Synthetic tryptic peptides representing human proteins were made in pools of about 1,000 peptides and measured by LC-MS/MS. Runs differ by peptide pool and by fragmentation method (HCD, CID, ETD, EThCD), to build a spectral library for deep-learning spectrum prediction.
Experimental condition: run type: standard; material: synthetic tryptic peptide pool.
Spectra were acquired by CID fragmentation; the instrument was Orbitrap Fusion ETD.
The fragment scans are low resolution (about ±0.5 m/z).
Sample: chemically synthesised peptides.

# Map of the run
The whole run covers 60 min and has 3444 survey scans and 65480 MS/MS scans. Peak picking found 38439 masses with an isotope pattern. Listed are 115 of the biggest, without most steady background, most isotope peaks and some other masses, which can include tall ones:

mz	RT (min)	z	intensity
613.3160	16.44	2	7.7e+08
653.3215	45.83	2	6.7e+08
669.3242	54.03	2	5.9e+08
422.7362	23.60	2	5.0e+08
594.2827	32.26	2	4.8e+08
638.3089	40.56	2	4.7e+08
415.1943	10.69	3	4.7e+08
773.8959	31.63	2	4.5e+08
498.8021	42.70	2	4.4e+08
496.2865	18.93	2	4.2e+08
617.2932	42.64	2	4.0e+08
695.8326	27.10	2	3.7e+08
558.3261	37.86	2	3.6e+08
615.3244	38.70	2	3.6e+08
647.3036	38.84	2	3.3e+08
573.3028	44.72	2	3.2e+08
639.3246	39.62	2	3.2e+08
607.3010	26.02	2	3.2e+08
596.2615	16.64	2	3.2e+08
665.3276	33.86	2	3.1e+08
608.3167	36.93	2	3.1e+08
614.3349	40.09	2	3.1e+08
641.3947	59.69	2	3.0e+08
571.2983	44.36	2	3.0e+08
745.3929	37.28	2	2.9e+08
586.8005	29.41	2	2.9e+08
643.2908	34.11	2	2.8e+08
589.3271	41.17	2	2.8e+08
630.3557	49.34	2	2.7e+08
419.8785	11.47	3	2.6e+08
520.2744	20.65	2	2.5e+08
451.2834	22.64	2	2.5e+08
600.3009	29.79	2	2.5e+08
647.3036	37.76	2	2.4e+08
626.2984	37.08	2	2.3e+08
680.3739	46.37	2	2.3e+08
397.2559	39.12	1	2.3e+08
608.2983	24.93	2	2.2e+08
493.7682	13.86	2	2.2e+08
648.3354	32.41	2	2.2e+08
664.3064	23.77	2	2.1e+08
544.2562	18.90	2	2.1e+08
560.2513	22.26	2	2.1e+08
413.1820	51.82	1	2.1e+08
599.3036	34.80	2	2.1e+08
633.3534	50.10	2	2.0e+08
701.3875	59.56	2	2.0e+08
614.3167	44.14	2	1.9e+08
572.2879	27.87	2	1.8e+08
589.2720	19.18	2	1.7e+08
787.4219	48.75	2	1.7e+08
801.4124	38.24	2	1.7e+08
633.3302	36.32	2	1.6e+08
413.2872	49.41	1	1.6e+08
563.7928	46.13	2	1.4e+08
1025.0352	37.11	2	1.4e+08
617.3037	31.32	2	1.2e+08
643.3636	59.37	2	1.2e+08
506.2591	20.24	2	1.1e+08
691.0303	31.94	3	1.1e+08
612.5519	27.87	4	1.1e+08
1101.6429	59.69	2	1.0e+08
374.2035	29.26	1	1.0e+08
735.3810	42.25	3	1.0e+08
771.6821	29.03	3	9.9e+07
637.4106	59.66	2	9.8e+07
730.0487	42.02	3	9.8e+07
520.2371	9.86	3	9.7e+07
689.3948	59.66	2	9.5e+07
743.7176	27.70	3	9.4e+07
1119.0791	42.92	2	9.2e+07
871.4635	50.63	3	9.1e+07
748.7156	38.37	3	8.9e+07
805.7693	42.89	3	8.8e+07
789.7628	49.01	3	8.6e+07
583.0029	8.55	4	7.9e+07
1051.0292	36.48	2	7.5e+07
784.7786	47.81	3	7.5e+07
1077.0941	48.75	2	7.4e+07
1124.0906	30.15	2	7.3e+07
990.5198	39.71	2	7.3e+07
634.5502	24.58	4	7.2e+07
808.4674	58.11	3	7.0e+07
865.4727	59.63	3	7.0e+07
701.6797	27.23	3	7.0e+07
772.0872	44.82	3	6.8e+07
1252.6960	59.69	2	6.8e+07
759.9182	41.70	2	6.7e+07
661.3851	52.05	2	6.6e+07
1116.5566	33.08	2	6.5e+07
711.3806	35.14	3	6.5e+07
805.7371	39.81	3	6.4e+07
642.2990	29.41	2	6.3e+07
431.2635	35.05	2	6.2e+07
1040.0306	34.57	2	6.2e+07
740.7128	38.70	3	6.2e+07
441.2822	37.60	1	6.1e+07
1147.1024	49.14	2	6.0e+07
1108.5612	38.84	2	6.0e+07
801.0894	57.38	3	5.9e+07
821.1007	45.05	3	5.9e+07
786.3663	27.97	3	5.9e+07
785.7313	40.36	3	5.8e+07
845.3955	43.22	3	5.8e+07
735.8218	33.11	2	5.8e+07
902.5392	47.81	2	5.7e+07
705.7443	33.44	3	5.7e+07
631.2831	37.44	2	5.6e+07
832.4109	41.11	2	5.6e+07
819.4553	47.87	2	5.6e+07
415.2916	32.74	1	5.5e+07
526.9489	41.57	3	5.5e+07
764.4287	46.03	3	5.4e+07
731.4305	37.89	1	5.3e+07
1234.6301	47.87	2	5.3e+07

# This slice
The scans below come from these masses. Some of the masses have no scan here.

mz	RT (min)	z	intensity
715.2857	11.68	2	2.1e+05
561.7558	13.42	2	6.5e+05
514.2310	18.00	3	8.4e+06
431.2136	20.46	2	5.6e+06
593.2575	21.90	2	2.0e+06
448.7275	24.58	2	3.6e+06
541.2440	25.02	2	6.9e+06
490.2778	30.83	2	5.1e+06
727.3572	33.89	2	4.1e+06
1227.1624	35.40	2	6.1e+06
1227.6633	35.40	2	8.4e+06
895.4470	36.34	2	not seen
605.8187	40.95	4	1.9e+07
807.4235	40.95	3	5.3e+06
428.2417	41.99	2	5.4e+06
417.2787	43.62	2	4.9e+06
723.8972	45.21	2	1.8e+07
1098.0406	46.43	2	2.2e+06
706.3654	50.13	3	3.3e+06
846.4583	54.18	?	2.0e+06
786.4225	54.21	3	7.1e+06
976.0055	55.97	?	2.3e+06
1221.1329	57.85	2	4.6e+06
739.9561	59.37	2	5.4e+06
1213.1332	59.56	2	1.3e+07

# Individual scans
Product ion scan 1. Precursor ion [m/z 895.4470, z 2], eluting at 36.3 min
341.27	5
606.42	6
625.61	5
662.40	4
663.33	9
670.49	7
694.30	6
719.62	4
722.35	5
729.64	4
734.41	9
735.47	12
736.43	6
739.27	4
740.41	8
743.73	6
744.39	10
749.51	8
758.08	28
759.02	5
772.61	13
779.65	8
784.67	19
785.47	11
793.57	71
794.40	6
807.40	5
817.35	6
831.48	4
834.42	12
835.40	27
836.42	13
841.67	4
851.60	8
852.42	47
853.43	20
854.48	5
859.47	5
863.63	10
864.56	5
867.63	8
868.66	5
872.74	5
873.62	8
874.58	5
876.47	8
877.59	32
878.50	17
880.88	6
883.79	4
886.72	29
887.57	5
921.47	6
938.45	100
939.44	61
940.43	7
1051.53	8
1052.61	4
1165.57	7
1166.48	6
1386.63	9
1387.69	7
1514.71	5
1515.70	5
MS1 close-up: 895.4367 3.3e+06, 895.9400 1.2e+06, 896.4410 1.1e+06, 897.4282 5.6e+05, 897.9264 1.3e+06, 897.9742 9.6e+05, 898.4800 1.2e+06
Annotation:
740.41	y6
938.45	y8 +PT
1051.53	y9 +I
1165.57	y10 +N
772.61	y13^2+ +SYQ
739.27	b6
852.42	b7 +I
1386.63	b12
1514.71	b13 +Q
758.08	b13^2+
793.57	b14^2+ +A
834.42	b7-H2O
835.40	b7-NH3
886.72	parent-H2O^2+
836.42	b7-NH3 iso1
853.43	b7 iso1
939.44	y8 iso1
1052.61	y9 iso1
1387.69	b12 iso1
1515.70	b13 iso1
Best hit: FVSYQNIPTHQAQAW
How sure: 90%

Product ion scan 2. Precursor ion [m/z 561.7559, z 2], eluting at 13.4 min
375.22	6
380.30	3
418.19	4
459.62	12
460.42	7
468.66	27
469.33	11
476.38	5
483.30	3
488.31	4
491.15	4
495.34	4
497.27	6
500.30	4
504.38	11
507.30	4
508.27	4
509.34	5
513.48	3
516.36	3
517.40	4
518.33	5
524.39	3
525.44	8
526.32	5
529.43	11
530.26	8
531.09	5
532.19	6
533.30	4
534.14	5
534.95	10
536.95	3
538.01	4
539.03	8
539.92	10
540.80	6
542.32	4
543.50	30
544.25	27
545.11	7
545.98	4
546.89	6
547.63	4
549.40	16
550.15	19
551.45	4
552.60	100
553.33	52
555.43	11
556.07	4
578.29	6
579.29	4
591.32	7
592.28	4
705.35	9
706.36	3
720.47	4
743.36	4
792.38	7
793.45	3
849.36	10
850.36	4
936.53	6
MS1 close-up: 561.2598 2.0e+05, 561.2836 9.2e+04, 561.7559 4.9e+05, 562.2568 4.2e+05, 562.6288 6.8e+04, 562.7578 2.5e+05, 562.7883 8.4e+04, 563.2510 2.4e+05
Annotation:
375.22	y3 +SLR
591.32	y5 +SE
705.35	y6 +N
792.38	y7 +S
849.36	y8 +G
936.53	y9 +S
468.66	y9^2+
418.19	b5
532.19	b6 +N
504.38	y4 or y10^2+
552.60	parent-H2O^2+
706.36	y6 iso1
793.45	y7 iso1
850.36	y8 iso1
Best hit: DASGSNSESLR
How sure: 99%

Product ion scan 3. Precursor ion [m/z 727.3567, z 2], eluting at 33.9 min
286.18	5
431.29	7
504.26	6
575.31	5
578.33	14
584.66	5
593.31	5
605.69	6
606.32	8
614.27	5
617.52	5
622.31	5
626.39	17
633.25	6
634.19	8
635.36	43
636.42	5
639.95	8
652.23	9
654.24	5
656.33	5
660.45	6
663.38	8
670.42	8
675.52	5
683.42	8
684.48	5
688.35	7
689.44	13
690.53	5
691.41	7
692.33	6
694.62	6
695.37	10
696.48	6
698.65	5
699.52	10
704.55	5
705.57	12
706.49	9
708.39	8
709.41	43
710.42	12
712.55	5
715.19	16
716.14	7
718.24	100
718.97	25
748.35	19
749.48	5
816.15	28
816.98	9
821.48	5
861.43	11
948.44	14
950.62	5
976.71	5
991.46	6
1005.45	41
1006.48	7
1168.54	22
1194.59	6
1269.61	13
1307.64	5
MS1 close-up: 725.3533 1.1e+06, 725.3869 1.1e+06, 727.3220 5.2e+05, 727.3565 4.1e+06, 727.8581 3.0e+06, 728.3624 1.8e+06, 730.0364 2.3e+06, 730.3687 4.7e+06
Annotation:
504.26	y4
633.25	y5 +E
748.35	y6 +D
861.43	y7 +L
948.44	y8 +S
1005.45	y9 +G
1168.54	y10 +Y
1269.61	y11 +T
635.36	y11^2+
286.18	b3 +ALT
593.31	b6 +YGS
821.48	b8 +LD
1194.59	b11 +EED
1307.64	b12 +L
626.39	y11-H2O^2+
575.31	b6-H2O
688.35	b7-H2O
718.24	parent-H2O^2+
749.48	y6 iso1
1006.48	y9 iso1
Best hit: ALTYGSLDEEDLK
How sure: 99%

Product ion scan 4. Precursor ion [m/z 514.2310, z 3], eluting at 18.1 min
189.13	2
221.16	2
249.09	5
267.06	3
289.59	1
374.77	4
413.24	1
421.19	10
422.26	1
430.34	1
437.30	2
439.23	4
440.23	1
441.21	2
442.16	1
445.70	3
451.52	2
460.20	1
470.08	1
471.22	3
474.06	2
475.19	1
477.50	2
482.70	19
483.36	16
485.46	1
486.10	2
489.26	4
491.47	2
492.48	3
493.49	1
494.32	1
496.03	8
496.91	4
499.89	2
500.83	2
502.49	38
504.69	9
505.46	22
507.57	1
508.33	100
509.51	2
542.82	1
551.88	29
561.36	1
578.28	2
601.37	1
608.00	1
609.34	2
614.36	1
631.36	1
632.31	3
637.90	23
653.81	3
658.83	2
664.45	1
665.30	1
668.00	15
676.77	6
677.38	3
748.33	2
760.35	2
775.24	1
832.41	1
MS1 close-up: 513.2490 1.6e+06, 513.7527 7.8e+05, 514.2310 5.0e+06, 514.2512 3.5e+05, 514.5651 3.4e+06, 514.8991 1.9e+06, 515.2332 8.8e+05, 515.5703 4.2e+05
Annotation:
189.13	y2 +LG
578.28	y5 +HDH
374.77	y7^2+ +GL
551.88	y10^2+ +PQE
609.34	y11^2+ +D
637.90	y12^2+ +G
267.06	b2 +EH
482.70	b9^2+
676.77	b12^2+ +HDH
249.09	b2-H2O
421.19	b4-H2O
668.00	b12-H2O^2+
508.33	parent-H2O^3+
422.26	b4-H2O iso1
Best hit: EHGDPQEGLHDHLG
How sure: 99%

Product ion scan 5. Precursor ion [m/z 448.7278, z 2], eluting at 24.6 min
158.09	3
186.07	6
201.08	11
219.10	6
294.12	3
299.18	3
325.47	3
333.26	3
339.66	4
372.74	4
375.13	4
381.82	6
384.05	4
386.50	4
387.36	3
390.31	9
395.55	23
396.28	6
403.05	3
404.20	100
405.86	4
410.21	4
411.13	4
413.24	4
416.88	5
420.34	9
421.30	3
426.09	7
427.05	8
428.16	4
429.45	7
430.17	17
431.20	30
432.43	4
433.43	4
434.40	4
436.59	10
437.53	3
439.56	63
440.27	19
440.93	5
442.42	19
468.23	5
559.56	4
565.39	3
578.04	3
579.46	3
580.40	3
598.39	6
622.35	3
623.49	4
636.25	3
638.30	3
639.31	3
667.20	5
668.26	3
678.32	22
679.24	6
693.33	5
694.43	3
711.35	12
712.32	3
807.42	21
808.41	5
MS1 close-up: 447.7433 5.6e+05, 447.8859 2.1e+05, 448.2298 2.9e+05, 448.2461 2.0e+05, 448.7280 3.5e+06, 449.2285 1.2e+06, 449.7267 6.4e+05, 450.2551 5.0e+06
Annotation:
219.10	y2 +EA
598.39	y5 +HEL
711.35	y6 +I
186.07	b2 +NA
299.18	b3 +I
565.39	b5 +HE
678.32	b6 +L
807.42	b7 +E
404.20	b7^2+
201.08	y2-H2O
693.33	y6-H2O
158.09	a2
439.56	parent-H2O^2+
679.24	b6 iso1
694.43	y6-H2O iso1
712.32	y6 iso1
808.41	b7 iso1
Best hit: NAIHELEA
How sure: 99%

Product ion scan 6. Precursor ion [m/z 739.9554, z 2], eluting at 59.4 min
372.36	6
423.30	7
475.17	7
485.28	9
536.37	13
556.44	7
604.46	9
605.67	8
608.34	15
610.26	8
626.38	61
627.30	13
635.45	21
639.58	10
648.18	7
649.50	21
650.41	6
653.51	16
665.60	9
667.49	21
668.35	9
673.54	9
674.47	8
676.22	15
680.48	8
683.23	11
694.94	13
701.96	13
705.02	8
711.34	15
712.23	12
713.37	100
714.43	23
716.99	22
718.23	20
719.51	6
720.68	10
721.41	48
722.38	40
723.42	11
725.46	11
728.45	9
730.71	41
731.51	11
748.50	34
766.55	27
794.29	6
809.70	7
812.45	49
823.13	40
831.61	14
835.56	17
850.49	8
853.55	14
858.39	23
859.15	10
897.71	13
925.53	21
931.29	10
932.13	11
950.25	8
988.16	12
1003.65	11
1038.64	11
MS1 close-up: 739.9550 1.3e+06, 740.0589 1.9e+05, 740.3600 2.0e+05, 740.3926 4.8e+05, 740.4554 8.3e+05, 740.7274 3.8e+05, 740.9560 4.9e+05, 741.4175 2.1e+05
Annotation:
626.38	y5
713.37	y6 +S
812.45	y7 +V
925.53	y8 +L
1038.64	y9 +L
667.49	b6
766.55	b7 +V
853.55	b8 +S
608.34	y5-H2O
423.30	b4-H2O
536.37	b5-H2O
649.50	b6-H2O
748.50	b7-H2O
835.56	b8-H2O
730.71	parent-H2O^2+
627.30	y5 iso1
650.41	b6-H2O iso1
668.35	b6 iso1
714.43	y6 iso1
Best hit: LLTILLVSPILM[+15.9949]H
How sure: 99%

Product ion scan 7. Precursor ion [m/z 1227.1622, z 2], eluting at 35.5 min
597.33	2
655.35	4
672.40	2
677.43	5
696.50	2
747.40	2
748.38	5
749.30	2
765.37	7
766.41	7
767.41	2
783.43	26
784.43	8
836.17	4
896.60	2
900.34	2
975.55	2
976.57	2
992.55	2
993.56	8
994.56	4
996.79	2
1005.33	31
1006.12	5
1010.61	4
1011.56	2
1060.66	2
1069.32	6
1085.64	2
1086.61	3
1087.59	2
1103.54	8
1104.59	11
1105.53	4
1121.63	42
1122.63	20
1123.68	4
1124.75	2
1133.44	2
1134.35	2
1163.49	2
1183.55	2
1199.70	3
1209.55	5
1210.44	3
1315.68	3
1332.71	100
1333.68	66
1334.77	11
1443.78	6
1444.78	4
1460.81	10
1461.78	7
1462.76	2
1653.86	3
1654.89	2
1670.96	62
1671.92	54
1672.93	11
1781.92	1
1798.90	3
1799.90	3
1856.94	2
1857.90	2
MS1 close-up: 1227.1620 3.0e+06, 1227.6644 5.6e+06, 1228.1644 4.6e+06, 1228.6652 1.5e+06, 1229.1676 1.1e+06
Annotation:
597.33	y5
696.50	y6 +V
896.60	y8 +LS
1010.61	y9 +N
1332.71	y12 +PPQ
1460.81	y13 +Q
1670.96	y15 +PI
836.17	y15^2+
1798.90	y16 +Q
1005.33	y18^2+ +PL
1069.32	y19^2+ +Q
655.35	b6
993.56	b9 +QPI
1121.63	b10 +Q
1856.94	b17
992.55	y9-H2O
975.55	b9-H2O
1103.54	b10-H2O
1104.59	b10-NH3
783.43	b7 or y7
994.56	b9 iso1
1011.56	y9 iso1
1105.53	b10-NH3 iso1
1122.63	b10 iso1
1333.68	y12 iso1
1461.78	y13 iso1
1671.92	y15 iso1
1799.90	y16 iso1
1857.90	b17 iso1
Best hit: TSQQPLQPIQPPQNLSVQQPPK
How sure: 99%

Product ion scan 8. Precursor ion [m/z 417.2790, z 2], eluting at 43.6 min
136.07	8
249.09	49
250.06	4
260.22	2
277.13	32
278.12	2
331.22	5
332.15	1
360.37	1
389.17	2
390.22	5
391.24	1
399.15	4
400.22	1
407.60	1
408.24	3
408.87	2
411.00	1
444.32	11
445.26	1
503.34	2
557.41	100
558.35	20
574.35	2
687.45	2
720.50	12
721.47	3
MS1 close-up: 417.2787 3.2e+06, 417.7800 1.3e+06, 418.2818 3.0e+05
Annotation:
260.22	y2 +LK
331.22	y3 +A
444.32	y4 +L
557.41	y5 +L
720.50	y6 +Y
277.13	b2 +LY
390.22	b3 +L
503.34	b4 +L
574.35	b5 +A
687.45	b6 +L
249.09	a2
408.24	parent-H2O^2+
136.07	Y immonium
391.24	b3 iso1
445.26	y4 iso1
558.35	y5 iso1
721.47	y6 iso1
Best hit: LYLLALK
How sure: 98%

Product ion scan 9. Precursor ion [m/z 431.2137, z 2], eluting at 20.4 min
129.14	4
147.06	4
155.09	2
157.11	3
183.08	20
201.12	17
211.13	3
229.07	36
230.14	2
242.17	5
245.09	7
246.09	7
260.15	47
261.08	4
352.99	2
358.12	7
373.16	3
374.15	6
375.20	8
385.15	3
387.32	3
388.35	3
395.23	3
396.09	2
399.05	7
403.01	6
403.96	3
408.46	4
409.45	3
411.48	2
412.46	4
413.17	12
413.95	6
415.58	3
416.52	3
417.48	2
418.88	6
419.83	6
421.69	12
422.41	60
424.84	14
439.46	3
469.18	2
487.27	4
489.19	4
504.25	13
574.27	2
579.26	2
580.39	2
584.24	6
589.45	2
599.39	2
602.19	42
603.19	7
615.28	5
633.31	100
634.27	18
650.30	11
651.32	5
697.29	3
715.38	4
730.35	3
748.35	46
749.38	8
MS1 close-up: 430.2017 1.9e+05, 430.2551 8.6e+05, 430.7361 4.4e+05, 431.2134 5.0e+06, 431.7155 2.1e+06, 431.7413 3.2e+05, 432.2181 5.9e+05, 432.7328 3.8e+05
Compared with scan 3, the neutral mass is about 592.29 Da lighter. Shared peaks include scan 3's y4, y5 and y6. Shifted by that mass: that scan's b8 to 229.07 (b2 here), b11 to 602.19 (b5 here), b12 to 715.38 (b6 here).
Annotation:
147.06	y1 +K
260.15	y2 +L
375.20	y3 +D
504.25	y4 +E
633.31	y5 +E
748.35	y6 +D
229.07	b2 +LD
602.19	b5 +EED
715.38	b6 +L
242.17	y2-H2O
615.28	y5-H2O
730.35	y6-H2O
211.13	b2-H2O
469.18	b4-H2O
584.24	b5-H2O
697.29	b6-H2O
201.12	a2
422.41	parent-H2O^2+
603.19	b5 iso1
634.27	y5 iso1
749.38	y6 iso1
Best hit: LDEEDLK
How sure: 99%

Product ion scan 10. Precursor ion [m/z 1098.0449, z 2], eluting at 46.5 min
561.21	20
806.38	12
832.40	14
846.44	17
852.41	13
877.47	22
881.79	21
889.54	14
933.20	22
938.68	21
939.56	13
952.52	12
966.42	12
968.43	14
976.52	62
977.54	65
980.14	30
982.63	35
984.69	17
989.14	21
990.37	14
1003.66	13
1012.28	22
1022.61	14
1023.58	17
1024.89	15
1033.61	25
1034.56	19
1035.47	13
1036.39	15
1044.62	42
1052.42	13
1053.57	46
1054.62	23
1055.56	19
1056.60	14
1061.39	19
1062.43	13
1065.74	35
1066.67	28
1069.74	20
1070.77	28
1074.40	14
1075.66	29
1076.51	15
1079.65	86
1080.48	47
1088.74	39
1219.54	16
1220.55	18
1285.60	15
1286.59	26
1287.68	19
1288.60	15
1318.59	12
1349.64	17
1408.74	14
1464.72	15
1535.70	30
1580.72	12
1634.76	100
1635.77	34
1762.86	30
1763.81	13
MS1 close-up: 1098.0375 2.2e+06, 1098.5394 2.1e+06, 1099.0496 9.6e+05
Annotation:
561.21	y6
846.44	y9 +DAV
1219.54	y12 +DEE
1318.59	y13 +V
806.38	b7
877.47	b8 +A
976.52	b9 +V
1220.55	b11 +DE
1349.64	b12 +E
1464.72	b13 +D
1535.70	b14 +A
1634.76	b15 +V
1762.86	b17 +GA
938.68	b18^2+ +L
989.14	b19^2+ +T
1053.57	b20^2+ +E
1088.74	parent-H2O^2+
1635.77	b15 iso1
1763.81	b17 iso1
Best hit: LLLEHEAAVDEEDAVGALTEA
How sure: 99%

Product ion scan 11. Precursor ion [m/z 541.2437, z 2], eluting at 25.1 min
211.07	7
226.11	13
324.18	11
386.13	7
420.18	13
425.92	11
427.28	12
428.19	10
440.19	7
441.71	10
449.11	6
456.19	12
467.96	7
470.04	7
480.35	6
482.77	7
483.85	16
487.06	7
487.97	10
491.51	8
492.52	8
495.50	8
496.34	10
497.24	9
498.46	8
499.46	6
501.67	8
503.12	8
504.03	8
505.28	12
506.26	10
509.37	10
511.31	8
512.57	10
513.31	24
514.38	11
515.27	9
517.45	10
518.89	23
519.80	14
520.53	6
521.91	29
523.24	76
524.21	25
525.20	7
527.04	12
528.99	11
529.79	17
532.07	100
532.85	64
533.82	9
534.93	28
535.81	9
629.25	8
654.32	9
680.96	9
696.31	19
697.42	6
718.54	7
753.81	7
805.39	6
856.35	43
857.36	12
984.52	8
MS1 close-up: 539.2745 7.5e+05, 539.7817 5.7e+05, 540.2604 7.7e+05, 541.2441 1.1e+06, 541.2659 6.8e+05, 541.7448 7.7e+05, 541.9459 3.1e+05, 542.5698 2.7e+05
Annotation: none
Best hit: no peptide assigned

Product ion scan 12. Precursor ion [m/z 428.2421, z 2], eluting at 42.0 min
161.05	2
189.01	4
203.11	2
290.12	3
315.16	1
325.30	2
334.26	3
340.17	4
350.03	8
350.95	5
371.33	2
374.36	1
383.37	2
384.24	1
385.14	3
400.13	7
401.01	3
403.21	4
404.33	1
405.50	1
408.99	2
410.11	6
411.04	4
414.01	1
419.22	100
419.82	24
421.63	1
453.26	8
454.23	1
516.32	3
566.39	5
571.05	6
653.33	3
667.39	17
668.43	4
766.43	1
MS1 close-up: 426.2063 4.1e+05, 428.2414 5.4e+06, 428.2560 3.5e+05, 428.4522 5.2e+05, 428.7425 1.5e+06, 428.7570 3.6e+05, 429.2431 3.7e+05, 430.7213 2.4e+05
Annotation:
203.11	y2 +LA
340.17	y3 +H
453.26	y4 +L
566.39	y5 +L
667.39	y6 +T
334.26	y6^2+
189.01	b2 +GM
290.12	b3 +T
403.21	b4 +L
516.32	b5 +L
653.33	b6 +H
766.43	b7 +L
385.14	b4-H2O
419.22	parent-H2O^2+
404.33	b4 iso1
454.23	y4 iso1
668.43	y6 iso1
Best hit: GMTLLHLA
How sure: 99%

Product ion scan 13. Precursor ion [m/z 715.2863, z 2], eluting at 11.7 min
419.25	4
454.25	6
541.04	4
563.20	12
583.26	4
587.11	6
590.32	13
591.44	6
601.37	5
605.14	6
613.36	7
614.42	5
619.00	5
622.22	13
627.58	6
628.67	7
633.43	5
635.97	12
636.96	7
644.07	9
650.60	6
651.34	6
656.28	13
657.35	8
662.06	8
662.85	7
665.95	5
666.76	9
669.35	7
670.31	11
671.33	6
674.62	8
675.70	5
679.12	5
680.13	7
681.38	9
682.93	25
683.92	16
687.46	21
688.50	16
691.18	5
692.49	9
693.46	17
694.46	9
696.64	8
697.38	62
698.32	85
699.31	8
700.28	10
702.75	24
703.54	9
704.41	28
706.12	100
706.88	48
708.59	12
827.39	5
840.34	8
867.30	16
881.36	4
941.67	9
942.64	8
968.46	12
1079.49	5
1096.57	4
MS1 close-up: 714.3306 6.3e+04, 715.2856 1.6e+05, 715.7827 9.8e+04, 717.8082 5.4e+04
Annotation:
419.25	y3 +DER
590.32	y5 +GN
704.41	y6 +N
867.30	y7 +Y
968.46	y8 +T
1096.57	y9 +Q
622.22	y10^2+ +M[+15.9949]
563.20	b5
840.34	b7 +YN
1079.49	y9-NH3
706.12	parent-H2O^2+
591.44	y5 iso1
Best hit: DAM[+15.9949]QTYNGNDER
How sure: 99%

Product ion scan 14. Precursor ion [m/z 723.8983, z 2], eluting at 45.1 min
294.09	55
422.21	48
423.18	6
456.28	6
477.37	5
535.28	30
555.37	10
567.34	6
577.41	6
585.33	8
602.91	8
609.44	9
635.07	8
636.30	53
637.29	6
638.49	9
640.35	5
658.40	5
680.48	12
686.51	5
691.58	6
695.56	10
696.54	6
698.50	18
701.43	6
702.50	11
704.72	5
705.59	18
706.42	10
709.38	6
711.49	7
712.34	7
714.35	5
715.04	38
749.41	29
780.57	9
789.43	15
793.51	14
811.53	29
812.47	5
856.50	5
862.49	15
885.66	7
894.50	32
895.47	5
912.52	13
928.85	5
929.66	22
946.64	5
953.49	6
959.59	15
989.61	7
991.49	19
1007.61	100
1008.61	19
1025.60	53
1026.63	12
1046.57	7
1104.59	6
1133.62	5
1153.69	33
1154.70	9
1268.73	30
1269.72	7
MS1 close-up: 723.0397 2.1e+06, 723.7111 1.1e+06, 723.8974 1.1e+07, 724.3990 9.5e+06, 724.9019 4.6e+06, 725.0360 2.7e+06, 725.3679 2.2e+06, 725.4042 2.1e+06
Annotation:
294.09	y2 +DC[+57.0215]
422.21	y3 +K
535.28	y4 +L
636.30	y5 +T
749.41	y6 +L
862.49	y7 +I
991.49	y8 +E
1104.59	y9 +L
456.28	b5
585.33	b6 +E
698.50	b7 +I
811.53	b8 +L
912.52	b9 +T
1025.60	b10 +L
1153.69	b11 +K
577.41	b11^2+
1268.73	b12 +D
635.07	b12^2+
567.34	b6-H2O
680.48	b7-H2O
793.51	b8-H2O
894.50	b9-H2O
1007.61	b10-H2O
715.04	parent-H2O^2+
423.18	y3 iso1
637.29	y5 iso1
812.47	b8 iso1
895.47	b9-H2O iso1
1008.61	b10-H2O iso1
1026.63	b10 iso1
1154.70	b11 iso1
1269.72	b12 iso1
Best hit: VAATLEILTLKDC[+57.0215]
How sure: 99%

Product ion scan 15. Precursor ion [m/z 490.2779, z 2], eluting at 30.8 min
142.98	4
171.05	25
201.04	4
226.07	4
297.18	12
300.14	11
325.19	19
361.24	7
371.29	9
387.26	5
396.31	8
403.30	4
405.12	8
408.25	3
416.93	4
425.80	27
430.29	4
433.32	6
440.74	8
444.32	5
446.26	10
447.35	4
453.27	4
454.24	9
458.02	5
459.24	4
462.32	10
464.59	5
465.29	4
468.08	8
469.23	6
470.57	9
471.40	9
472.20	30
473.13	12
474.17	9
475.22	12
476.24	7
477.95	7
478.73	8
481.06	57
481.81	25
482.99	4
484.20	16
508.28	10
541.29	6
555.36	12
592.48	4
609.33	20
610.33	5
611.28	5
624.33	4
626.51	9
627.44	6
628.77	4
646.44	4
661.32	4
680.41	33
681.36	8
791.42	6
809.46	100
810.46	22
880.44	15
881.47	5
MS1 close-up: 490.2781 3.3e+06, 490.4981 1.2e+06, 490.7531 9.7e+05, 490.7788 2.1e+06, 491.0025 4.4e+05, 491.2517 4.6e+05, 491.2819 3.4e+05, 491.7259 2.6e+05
Annotation:
361.24	y3 +TLK
508.28	y4 +F
609.33	y5 +T
680.41	y6 +A
809.46	y7 +E
405.12	y7^2+
880.44	y8 +A
440.74	y8^2+
171.05	b2 +VA
300.14	b3 +E
371.29	b4 +A
472.20	b5 +T
791.42	y7-H2O
454.24	b5-H2O
481.06	parent-H2O^2+
473.13	b5 iso1
610.33	y5 iso1
681.36	y6 iso1
810.46	y7 iso1
881.47	y8 iso1
Best hit: VAEATFTLK
How sure: 99%

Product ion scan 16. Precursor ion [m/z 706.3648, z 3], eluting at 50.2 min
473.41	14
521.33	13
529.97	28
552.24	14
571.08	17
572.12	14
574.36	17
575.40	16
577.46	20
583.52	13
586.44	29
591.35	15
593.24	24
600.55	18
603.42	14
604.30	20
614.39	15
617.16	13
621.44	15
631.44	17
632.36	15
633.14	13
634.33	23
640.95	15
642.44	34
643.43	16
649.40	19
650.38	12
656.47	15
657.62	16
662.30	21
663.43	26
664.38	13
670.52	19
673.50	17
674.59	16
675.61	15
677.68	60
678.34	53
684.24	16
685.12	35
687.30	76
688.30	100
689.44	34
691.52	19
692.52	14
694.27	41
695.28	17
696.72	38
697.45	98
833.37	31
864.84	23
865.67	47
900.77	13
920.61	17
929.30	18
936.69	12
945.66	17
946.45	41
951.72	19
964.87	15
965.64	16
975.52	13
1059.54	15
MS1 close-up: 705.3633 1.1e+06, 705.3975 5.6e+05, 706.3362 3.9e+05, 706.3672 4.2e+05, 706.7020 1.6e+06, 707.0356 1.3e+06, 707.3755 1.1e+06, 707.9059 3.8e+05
Annotation: none
Best hit: unknown

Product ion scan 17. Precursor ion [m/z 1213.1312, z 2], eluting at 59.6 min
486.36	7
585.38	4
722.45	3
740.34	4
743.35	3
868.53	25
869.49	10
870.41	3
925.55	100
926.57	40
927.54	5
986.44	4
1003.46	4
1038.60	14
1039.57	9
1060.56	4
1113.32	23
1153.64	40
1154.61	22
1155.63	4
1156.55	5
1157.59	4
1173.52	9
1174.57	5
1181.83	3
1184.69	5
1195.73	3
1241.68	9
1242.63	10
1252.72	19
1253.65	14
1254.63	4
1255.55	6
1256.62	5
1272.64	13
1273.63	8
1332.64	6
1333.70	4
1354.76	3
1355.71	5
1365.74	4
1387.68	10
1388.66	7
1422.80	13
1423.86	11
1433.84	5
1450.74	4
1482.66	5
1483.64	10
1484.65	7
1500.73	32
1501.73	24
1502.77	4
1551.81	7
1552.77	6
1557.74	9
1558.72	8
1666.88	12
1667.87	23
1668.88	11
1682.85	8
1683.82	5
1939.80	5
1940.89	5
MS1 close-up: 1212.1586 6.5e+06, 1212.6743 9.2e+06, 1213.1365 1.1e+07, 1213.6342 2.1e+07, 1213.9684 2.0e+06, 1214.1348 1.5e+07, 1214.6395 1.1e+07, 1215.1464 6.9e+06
Annotation:
486.36	y4
585.38	y5 +V
868.53	y7 +PW
925.55	y8 +G
1038.60	y9 +I
1153.64	y10 +D
1252.72	y11 +V
1365.74	y12 +L
1422.80	y13 +G
1551.81	y14 +E
1682.85	y15 +M
743.35	b7
1003.46	b9 +ME
1060.56	b10 +G
1173.52	b11 +L
1272.64	b12 +V
1387.68	b13 +D
1500.73	b14 +I
1557.74	b15 +G
986.44	b9-NH3
1156.55	b11-NH3
1255.55	b12-NH3
1482.66	b14-H2O
1483.64	b14-NH3
869.49	y7 iso1
926.57	y8 iso1
1039.57	y9 iso1
1154.61	y10 iso1
1157.59	b11-NH3 iso1
1174.57	b11 iso1
1253.65	y11 iso1
1256.62	b12-NH3 iso1
1273.63	b12 iso1
1388.66	b13 iso1
1423.86	y13 iso1
1484.65	b14-NH3 iso1
1501.73	b14 iso1
1552.77	y14 iso1
1558.72	b15 iso1
1683.82	y15 iso1
Best hit: MLEAANLMEGLVDIGPWVTLPR
How sure: 99%

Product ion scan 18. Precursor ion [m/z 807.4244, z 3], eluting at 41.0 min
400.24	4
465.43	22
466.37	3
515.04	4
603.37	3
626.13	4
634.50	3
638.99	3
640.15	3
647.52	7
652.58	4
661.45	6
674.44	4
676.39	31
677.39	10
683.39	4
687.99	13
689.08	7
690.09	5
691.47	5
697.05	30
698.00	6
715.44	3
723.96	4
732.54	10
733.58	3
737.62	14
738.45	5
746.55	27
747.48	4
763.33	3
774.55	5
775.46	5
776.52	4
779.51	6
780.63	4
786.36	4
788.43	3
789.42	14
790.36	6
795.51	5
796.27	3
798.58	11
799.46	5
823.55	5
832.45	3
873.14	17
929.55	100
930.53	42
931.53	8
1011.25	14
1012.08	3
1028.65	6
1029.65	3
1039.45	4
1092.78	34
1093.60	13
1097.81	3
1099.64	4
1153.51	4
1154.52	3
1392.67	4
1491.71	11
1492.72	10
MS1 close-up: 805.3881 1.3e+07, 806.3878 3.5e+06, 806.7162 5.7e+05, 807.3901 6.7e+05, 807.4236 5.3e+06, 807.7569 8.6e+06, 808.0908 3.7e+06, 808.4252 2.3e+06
Annotation:
832.45	y8
929.55	y9 +P
465.43	y9^2+
1028.65	y10 +V
1099.64	y11 +A
634.50	y13^2+ +PA
691.47	y14^2+ +N
1011.25	y19^2+
1092.78	y20^2+ +Y
400.24	b3 +VHY
1039.45	b8
1153.51	b9 +N
661.45	b11^2+ +PA
1392.67	b12 +A
697.05	b12^2+
1491.71	b13 +V
746.55	b13^2+
687.99	b12-H2O^2+
737.62	b13-H2O^2+
676.39	y6 or b5
873.14	y17^2+ or b16^2+
930.53	y9 iso1
1029.65	y10 iso1
1154.52	b9 iso1
1492.72	b13 iso1
Best hit: VHYYIFTDNPAAVPGVPLGPHR
How sure: 99%

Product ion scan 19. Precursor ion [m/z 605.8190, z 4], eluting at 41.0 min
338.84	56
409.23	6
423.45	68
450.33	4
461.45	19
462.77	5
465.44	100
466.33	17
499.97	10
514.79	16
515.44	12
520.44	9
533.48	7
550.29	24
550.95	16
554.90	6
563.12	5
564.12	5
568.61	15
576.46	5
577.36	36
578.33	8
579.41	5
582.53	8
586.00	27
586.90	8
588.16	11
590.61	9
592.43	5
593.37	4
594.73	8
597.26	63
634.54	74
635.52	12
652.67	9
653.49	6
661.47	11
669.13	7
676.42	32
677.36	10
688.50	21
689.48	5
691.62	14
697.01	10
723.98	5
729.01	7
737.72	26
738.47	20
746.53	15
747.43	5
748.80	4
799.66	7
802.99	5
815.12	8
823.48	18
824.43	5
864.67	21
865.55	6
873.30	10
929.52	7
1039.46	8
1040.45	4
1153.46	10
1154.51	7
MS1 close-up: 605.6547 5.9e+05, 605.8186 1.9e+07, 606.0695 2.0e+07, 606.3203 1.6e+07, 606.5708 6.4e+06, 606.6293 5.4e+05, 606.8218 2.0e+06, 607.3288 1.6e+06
The same neutral mass as scan 18, at another charge and at about the same time. The peaks in common include that scan's b8, b9, b11^2+, b12^2+, b13^2+, y9^2+, y13^2+ and y14^2+.
Annotation:
409.23	y3 +PHR
465.44	y9^2+
514.79	y10^2+ +V
550.29	y11^2+ +A
586.00	y12^2+ +A
634.54	y13^2+ +P
423.45	y13^3+
691.62	y14^2+ +N
461.45	y14^3+
499.97	y15^3+ +D
799.66	y16^2+ +T
582.53	y17^3+ +F
563.12	b4
462.77	b7^2+ +IFT
1039.46	b8 +D
520.44	b8^2+
1153.46	b9 +N
577.36	b9^2+
661.47	b11^2+ +PA
697.01	b12^2+ +A
746.53	b13^2+ +V
338.84	b5^2+ or y6^2+
676.42	y6 or b5
823.48	b6 or b15^2+
873.30	y17^2+ or b16^2+
1040.45	b8 iso1
1154.51	b9 iso1
Best hit: VHYYIFTDNPAAVPGVPLGPHR
How sure: 99%

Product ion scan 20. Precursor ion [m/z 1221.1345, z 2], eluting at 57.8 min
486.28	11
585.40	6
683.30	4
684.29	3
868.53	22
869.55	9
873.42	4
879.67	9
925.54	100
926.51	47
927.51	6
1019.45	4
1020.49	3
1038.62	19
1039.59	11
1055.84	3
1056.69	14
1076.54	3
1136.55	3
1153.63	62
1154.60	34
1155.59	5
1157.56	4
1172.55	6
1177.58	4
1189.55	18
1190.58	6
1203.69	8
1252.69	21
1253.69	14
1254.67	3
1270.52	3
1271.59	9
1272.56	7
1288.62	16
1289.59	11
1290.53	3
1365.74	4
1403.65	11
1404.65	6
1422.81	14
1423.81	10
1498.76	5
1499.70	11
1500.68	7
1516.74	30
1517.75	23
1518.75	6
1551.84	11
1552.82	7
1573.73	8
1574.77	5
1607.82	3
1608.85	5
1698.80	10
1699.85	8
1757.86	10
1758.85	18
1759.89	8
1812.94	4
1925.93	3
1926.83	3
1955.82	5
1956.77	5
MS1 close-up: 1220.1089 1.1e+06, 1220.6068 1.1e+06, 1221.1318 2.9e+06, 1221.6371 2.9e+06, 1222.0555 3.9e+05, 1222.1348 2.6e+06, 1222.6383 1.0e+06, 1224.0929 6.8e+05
Compared with scan 17, this peptide measures about 16.01 Da heavier. Shared peaks include scan 17's y7, y8, y9, y10, y11, y12, y13 and y14. Shifted by that mass: scan 17's b9 to 1019.45, b10 to 1076.54, b11 to 1189.55, b12 to 1288.62, b13 to 1403.65.
Annotation:
486.28	y4
585.40	y5 +V
868.53	y7 +PW
925.54	y8 +G
1038.62	y9 +I
1153.63	y10 +D
1252.69	y11 +V
1365.74	y12 +L
683.30	y12^2+
1422.81	y13 +G
1551.84	y14 +E
1698.80	y15 +M[+15.9949]
1925.93	y17 +NL
1019.45	b9
1076.54	b10 +G
1189.55	b11 +L
1288.62	b12 +V
1403.65	b13 +D
1516.74	b14 +I
1573.73	b15 +G
1955.82	b18 +PWV
1136.55	y10-NH3
873.42	b8-NH3
1172.55	b11-NH3
1270.52	b12-H2O
1271.59	b12-NH3
1498.76	b14-H2O
1499.70	b14-NH3
869.55	y7 iso1
926.51	y8 iso1
1020.49	b9 iso1
1039.59	y9 iso1
1154.60	y10 iso1
1190.58	b11 iso1
1253.69	y11 iso1
1272.56	b12-NH3 iso1
1289.59	b12 iso1
1404.65	b13 iso1
1423.81	y13 iso1
1500.68	b14-NH3 iso1
1517.75	b14 iso1
1552.82	y14 iso1
1574.77	b15 iso1
1699.85	y15 iso1
1926.83	y17 iso1
1956.77	b18 iso1
Best hit: MLEAANLM[+15.9949]EGLVDIGPWVTLPR
How sure: 99%

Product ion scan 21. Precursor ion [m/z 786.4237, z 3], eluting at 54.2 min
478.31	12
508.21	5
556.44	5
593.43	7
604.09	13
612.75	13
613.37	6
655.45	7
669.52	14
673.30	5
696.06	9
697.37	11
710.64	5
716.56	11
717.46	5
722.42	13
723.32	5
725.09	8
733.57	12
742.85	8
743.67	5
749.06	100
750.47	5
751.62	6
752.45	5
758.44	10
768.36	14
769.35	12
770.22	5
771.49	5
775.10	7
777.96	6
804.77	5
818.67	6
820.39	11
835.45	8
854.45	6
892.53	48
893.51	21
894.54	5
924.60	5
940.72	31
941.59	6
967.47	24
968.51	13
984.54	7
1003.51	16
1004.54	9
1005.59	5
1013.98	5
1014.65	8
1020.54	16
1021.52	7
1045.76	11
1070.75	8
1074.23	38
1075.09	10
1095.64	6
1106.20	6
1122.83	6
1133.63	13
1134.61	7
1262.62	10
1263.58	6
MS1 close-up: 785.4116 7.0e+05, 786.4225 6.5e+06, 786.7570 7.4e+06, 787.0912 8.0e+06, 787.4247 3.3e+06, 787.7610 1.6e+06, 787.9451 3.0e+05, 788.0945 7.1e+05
Annotation:
478.31	y4
593.43	y5 +D
722.42	y6 +E
835.45	y7 +L
892.53	y8 +G
1020.54	y9 +Q
1133.63	y10 +L
1262.62	y11 +E
696.06	y12^2+ +K
1045.76	y18^2+
697.37	y18^3+
1074.23	y19^2+ +G
716.56	y19^3+
1122.83	y20^2+ +P
749.06	y20^3+
820.39	b8
967.47	b9 +F
1095.64	b10 +K
612.75	b11^2+ +E
669.52	b12^2+ +L
733.57	b13^2+ +Q
940.72	b17^2+
1013.98	b18^2+ +F
1070.75	b19^2+ +I
1106.20	b20^2+ +A
1003.51	y9-NH3
723.32	y6 iso1
893.51	y8 iso1
968.51	b9 iso1
1004.54	y9-NH3 iso1
1021.52	y9 iso1
1134.61	y10 iso1
1263.58	y11 iso1
Best hit: LPGPQQQAFKELQGLEDFIAK
How sure: 99%

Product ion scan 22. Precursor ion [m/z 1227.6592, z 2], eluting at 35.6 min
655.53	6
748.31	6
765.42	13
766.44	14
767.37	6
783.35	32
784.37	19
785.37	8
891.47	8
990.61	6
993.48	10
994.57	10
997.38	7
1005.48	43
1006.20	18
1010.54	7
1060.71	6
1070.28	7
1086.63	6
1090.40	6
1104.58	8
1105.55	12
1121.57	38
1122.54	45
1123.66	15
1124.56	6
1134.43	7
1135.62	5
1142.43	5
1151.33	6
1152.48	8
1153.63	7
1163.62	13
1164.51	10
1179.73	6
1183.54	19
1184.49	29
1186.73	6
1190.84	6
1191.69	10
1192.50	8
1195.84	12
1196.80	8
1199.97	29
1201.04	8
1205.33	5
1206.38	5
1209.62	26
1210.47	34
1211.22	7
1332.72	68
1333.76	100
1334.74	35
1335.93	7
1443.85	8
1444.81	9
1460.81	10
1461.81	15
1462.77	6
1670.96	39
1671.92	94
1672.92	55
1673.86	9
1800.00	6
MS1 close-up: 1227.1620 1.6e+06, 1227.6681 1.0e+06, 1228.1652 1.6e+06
Relative to scan 7, this peptide measures about 0.99 Da heavier. Recurring here: that scan's b6, y9, y12, y13, y15 and y18^2+.
Annotation:
783.35	y7
1010.54	y9 +NL
1332.72	y12 +PPQ
1460.81	y13 +Q
1670.96	y15 +PI
1800.00	y16 +Q[+0.9840]
1005.48	y18^2+ +PL
655.53	b6
784.37	b7 +Q[+0.9840]
1122.54	b10 +PIQ
1444.81	b13 +PPQ
1671.92	b15 +NL
765.42	y7-H2O
993.48	y9-NH3
1121.57	y10-NH3
1443.85	y13-NH3
891.47	y16-H2O^2+
1060.71	y19-H2O^2+
1104.58	b10-H2O
1105.55	b10-NH3
766.44	y7-NH3 or b7-H2O
785.37	b7 iso1
1123.66	b10 iso1
1672.92	b15 iso1
Best hit: TSQQPLQ[+0.9840]PIQPPQNLSVQQPPK
How sure: 70%
Runners-up: TSQQPLQPIQPPQNLSVQ[+0.9840]QPPK (5%)

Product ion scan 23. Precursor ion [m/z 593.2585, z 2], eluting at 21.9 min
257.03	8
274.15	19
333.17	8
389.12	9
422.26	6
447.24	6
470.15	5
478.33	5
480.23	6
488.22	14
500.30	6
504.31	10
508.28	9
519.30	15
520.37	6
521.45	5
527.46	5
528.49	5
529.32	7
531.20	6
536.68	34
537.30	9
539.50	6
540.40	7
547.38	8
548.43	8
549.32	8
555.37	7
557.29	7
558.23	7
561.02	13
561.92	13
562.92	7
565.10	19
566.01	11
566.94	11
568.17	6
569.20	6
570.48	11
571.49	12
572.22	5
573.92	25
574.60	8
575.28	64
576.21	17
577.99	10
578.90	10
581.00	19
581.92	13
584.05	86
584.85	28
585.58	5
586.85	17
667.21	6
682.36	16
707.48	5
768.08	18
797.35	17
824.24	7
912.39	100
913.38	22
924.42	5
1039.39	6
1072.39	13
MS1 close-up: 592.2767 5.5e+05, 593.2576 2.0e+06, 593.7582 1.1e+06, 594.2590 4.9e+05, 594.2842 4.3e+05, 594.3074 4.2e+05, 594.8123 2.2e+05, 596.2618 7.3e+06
Annotation:
333.17	y3 +ADK
519.30	y5 +SV
682.36	y6 +Y
797.35	y7 +D
912.39	y8 +D
1072.39	y9 +C[+57.0215]
536.68	y9^2+
274.15	b2 +LC[+57.0215]
389.12	b3 +D
504.31	b4 +D
667.21	b5 +Y
924.42	b8 +SVA
1039.39	b9 +D
584.05	parent-H2O^2+
520.37	y5 iso1
913.38	y8 iso1
Best hit: LC[+57.0215]DDYSVADK
How sure: 99%

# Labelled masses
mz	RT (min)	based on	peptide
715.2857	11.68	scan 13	DAM[+15.9949]QTYNGNDER
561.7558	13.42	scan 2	DASGSNSESLR
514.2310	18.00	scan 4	EHGDPQEGLHDHLG
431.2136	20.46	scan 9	LDEEDLK
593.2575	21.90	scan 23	LC[+57.0215]DDYSVADK
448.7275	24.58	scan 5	NAIHELEA
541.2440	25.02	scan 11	unknown
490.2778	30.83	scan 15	VAEATFTLK
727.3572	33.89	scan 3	ALTYGSLDEEDLK
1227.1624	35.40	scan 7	TSQQPLQPIQPPQNLSVQQPPK
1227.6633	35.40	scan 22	TSQQPLQ[+0.9840]PIQPPQNLSVQQPPK (uncertain)
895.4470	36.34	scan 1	FVSYQNIPTHQAQAW
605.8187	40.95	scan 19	VHYYIFTDNPAAVPGVPLGPHR
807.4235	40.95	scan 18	VHYYIFTDNPAAVPGVPLGPHR
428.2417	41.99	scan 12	GMTLLHLA
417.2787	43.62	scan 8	LYLLALK
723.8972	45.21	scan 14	VAATLEILTLKDC[+57.0215]
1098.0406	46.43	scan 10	LLLEHEAAVDEEDAVGALTEA
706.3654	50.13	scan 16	unknown
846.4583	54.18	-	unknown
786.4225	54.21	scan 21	LPGPQQQAFKELQGLEDFIAK
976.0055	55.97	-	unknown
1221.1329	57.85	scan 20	MLEAANLM[+15.9949]EGLVDIGPWVTLPR
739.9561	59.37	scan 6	LLTILLVSPILM[+15.9949]H
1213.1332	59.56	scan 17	MLEAANLMEGLVDIGPWVTLPR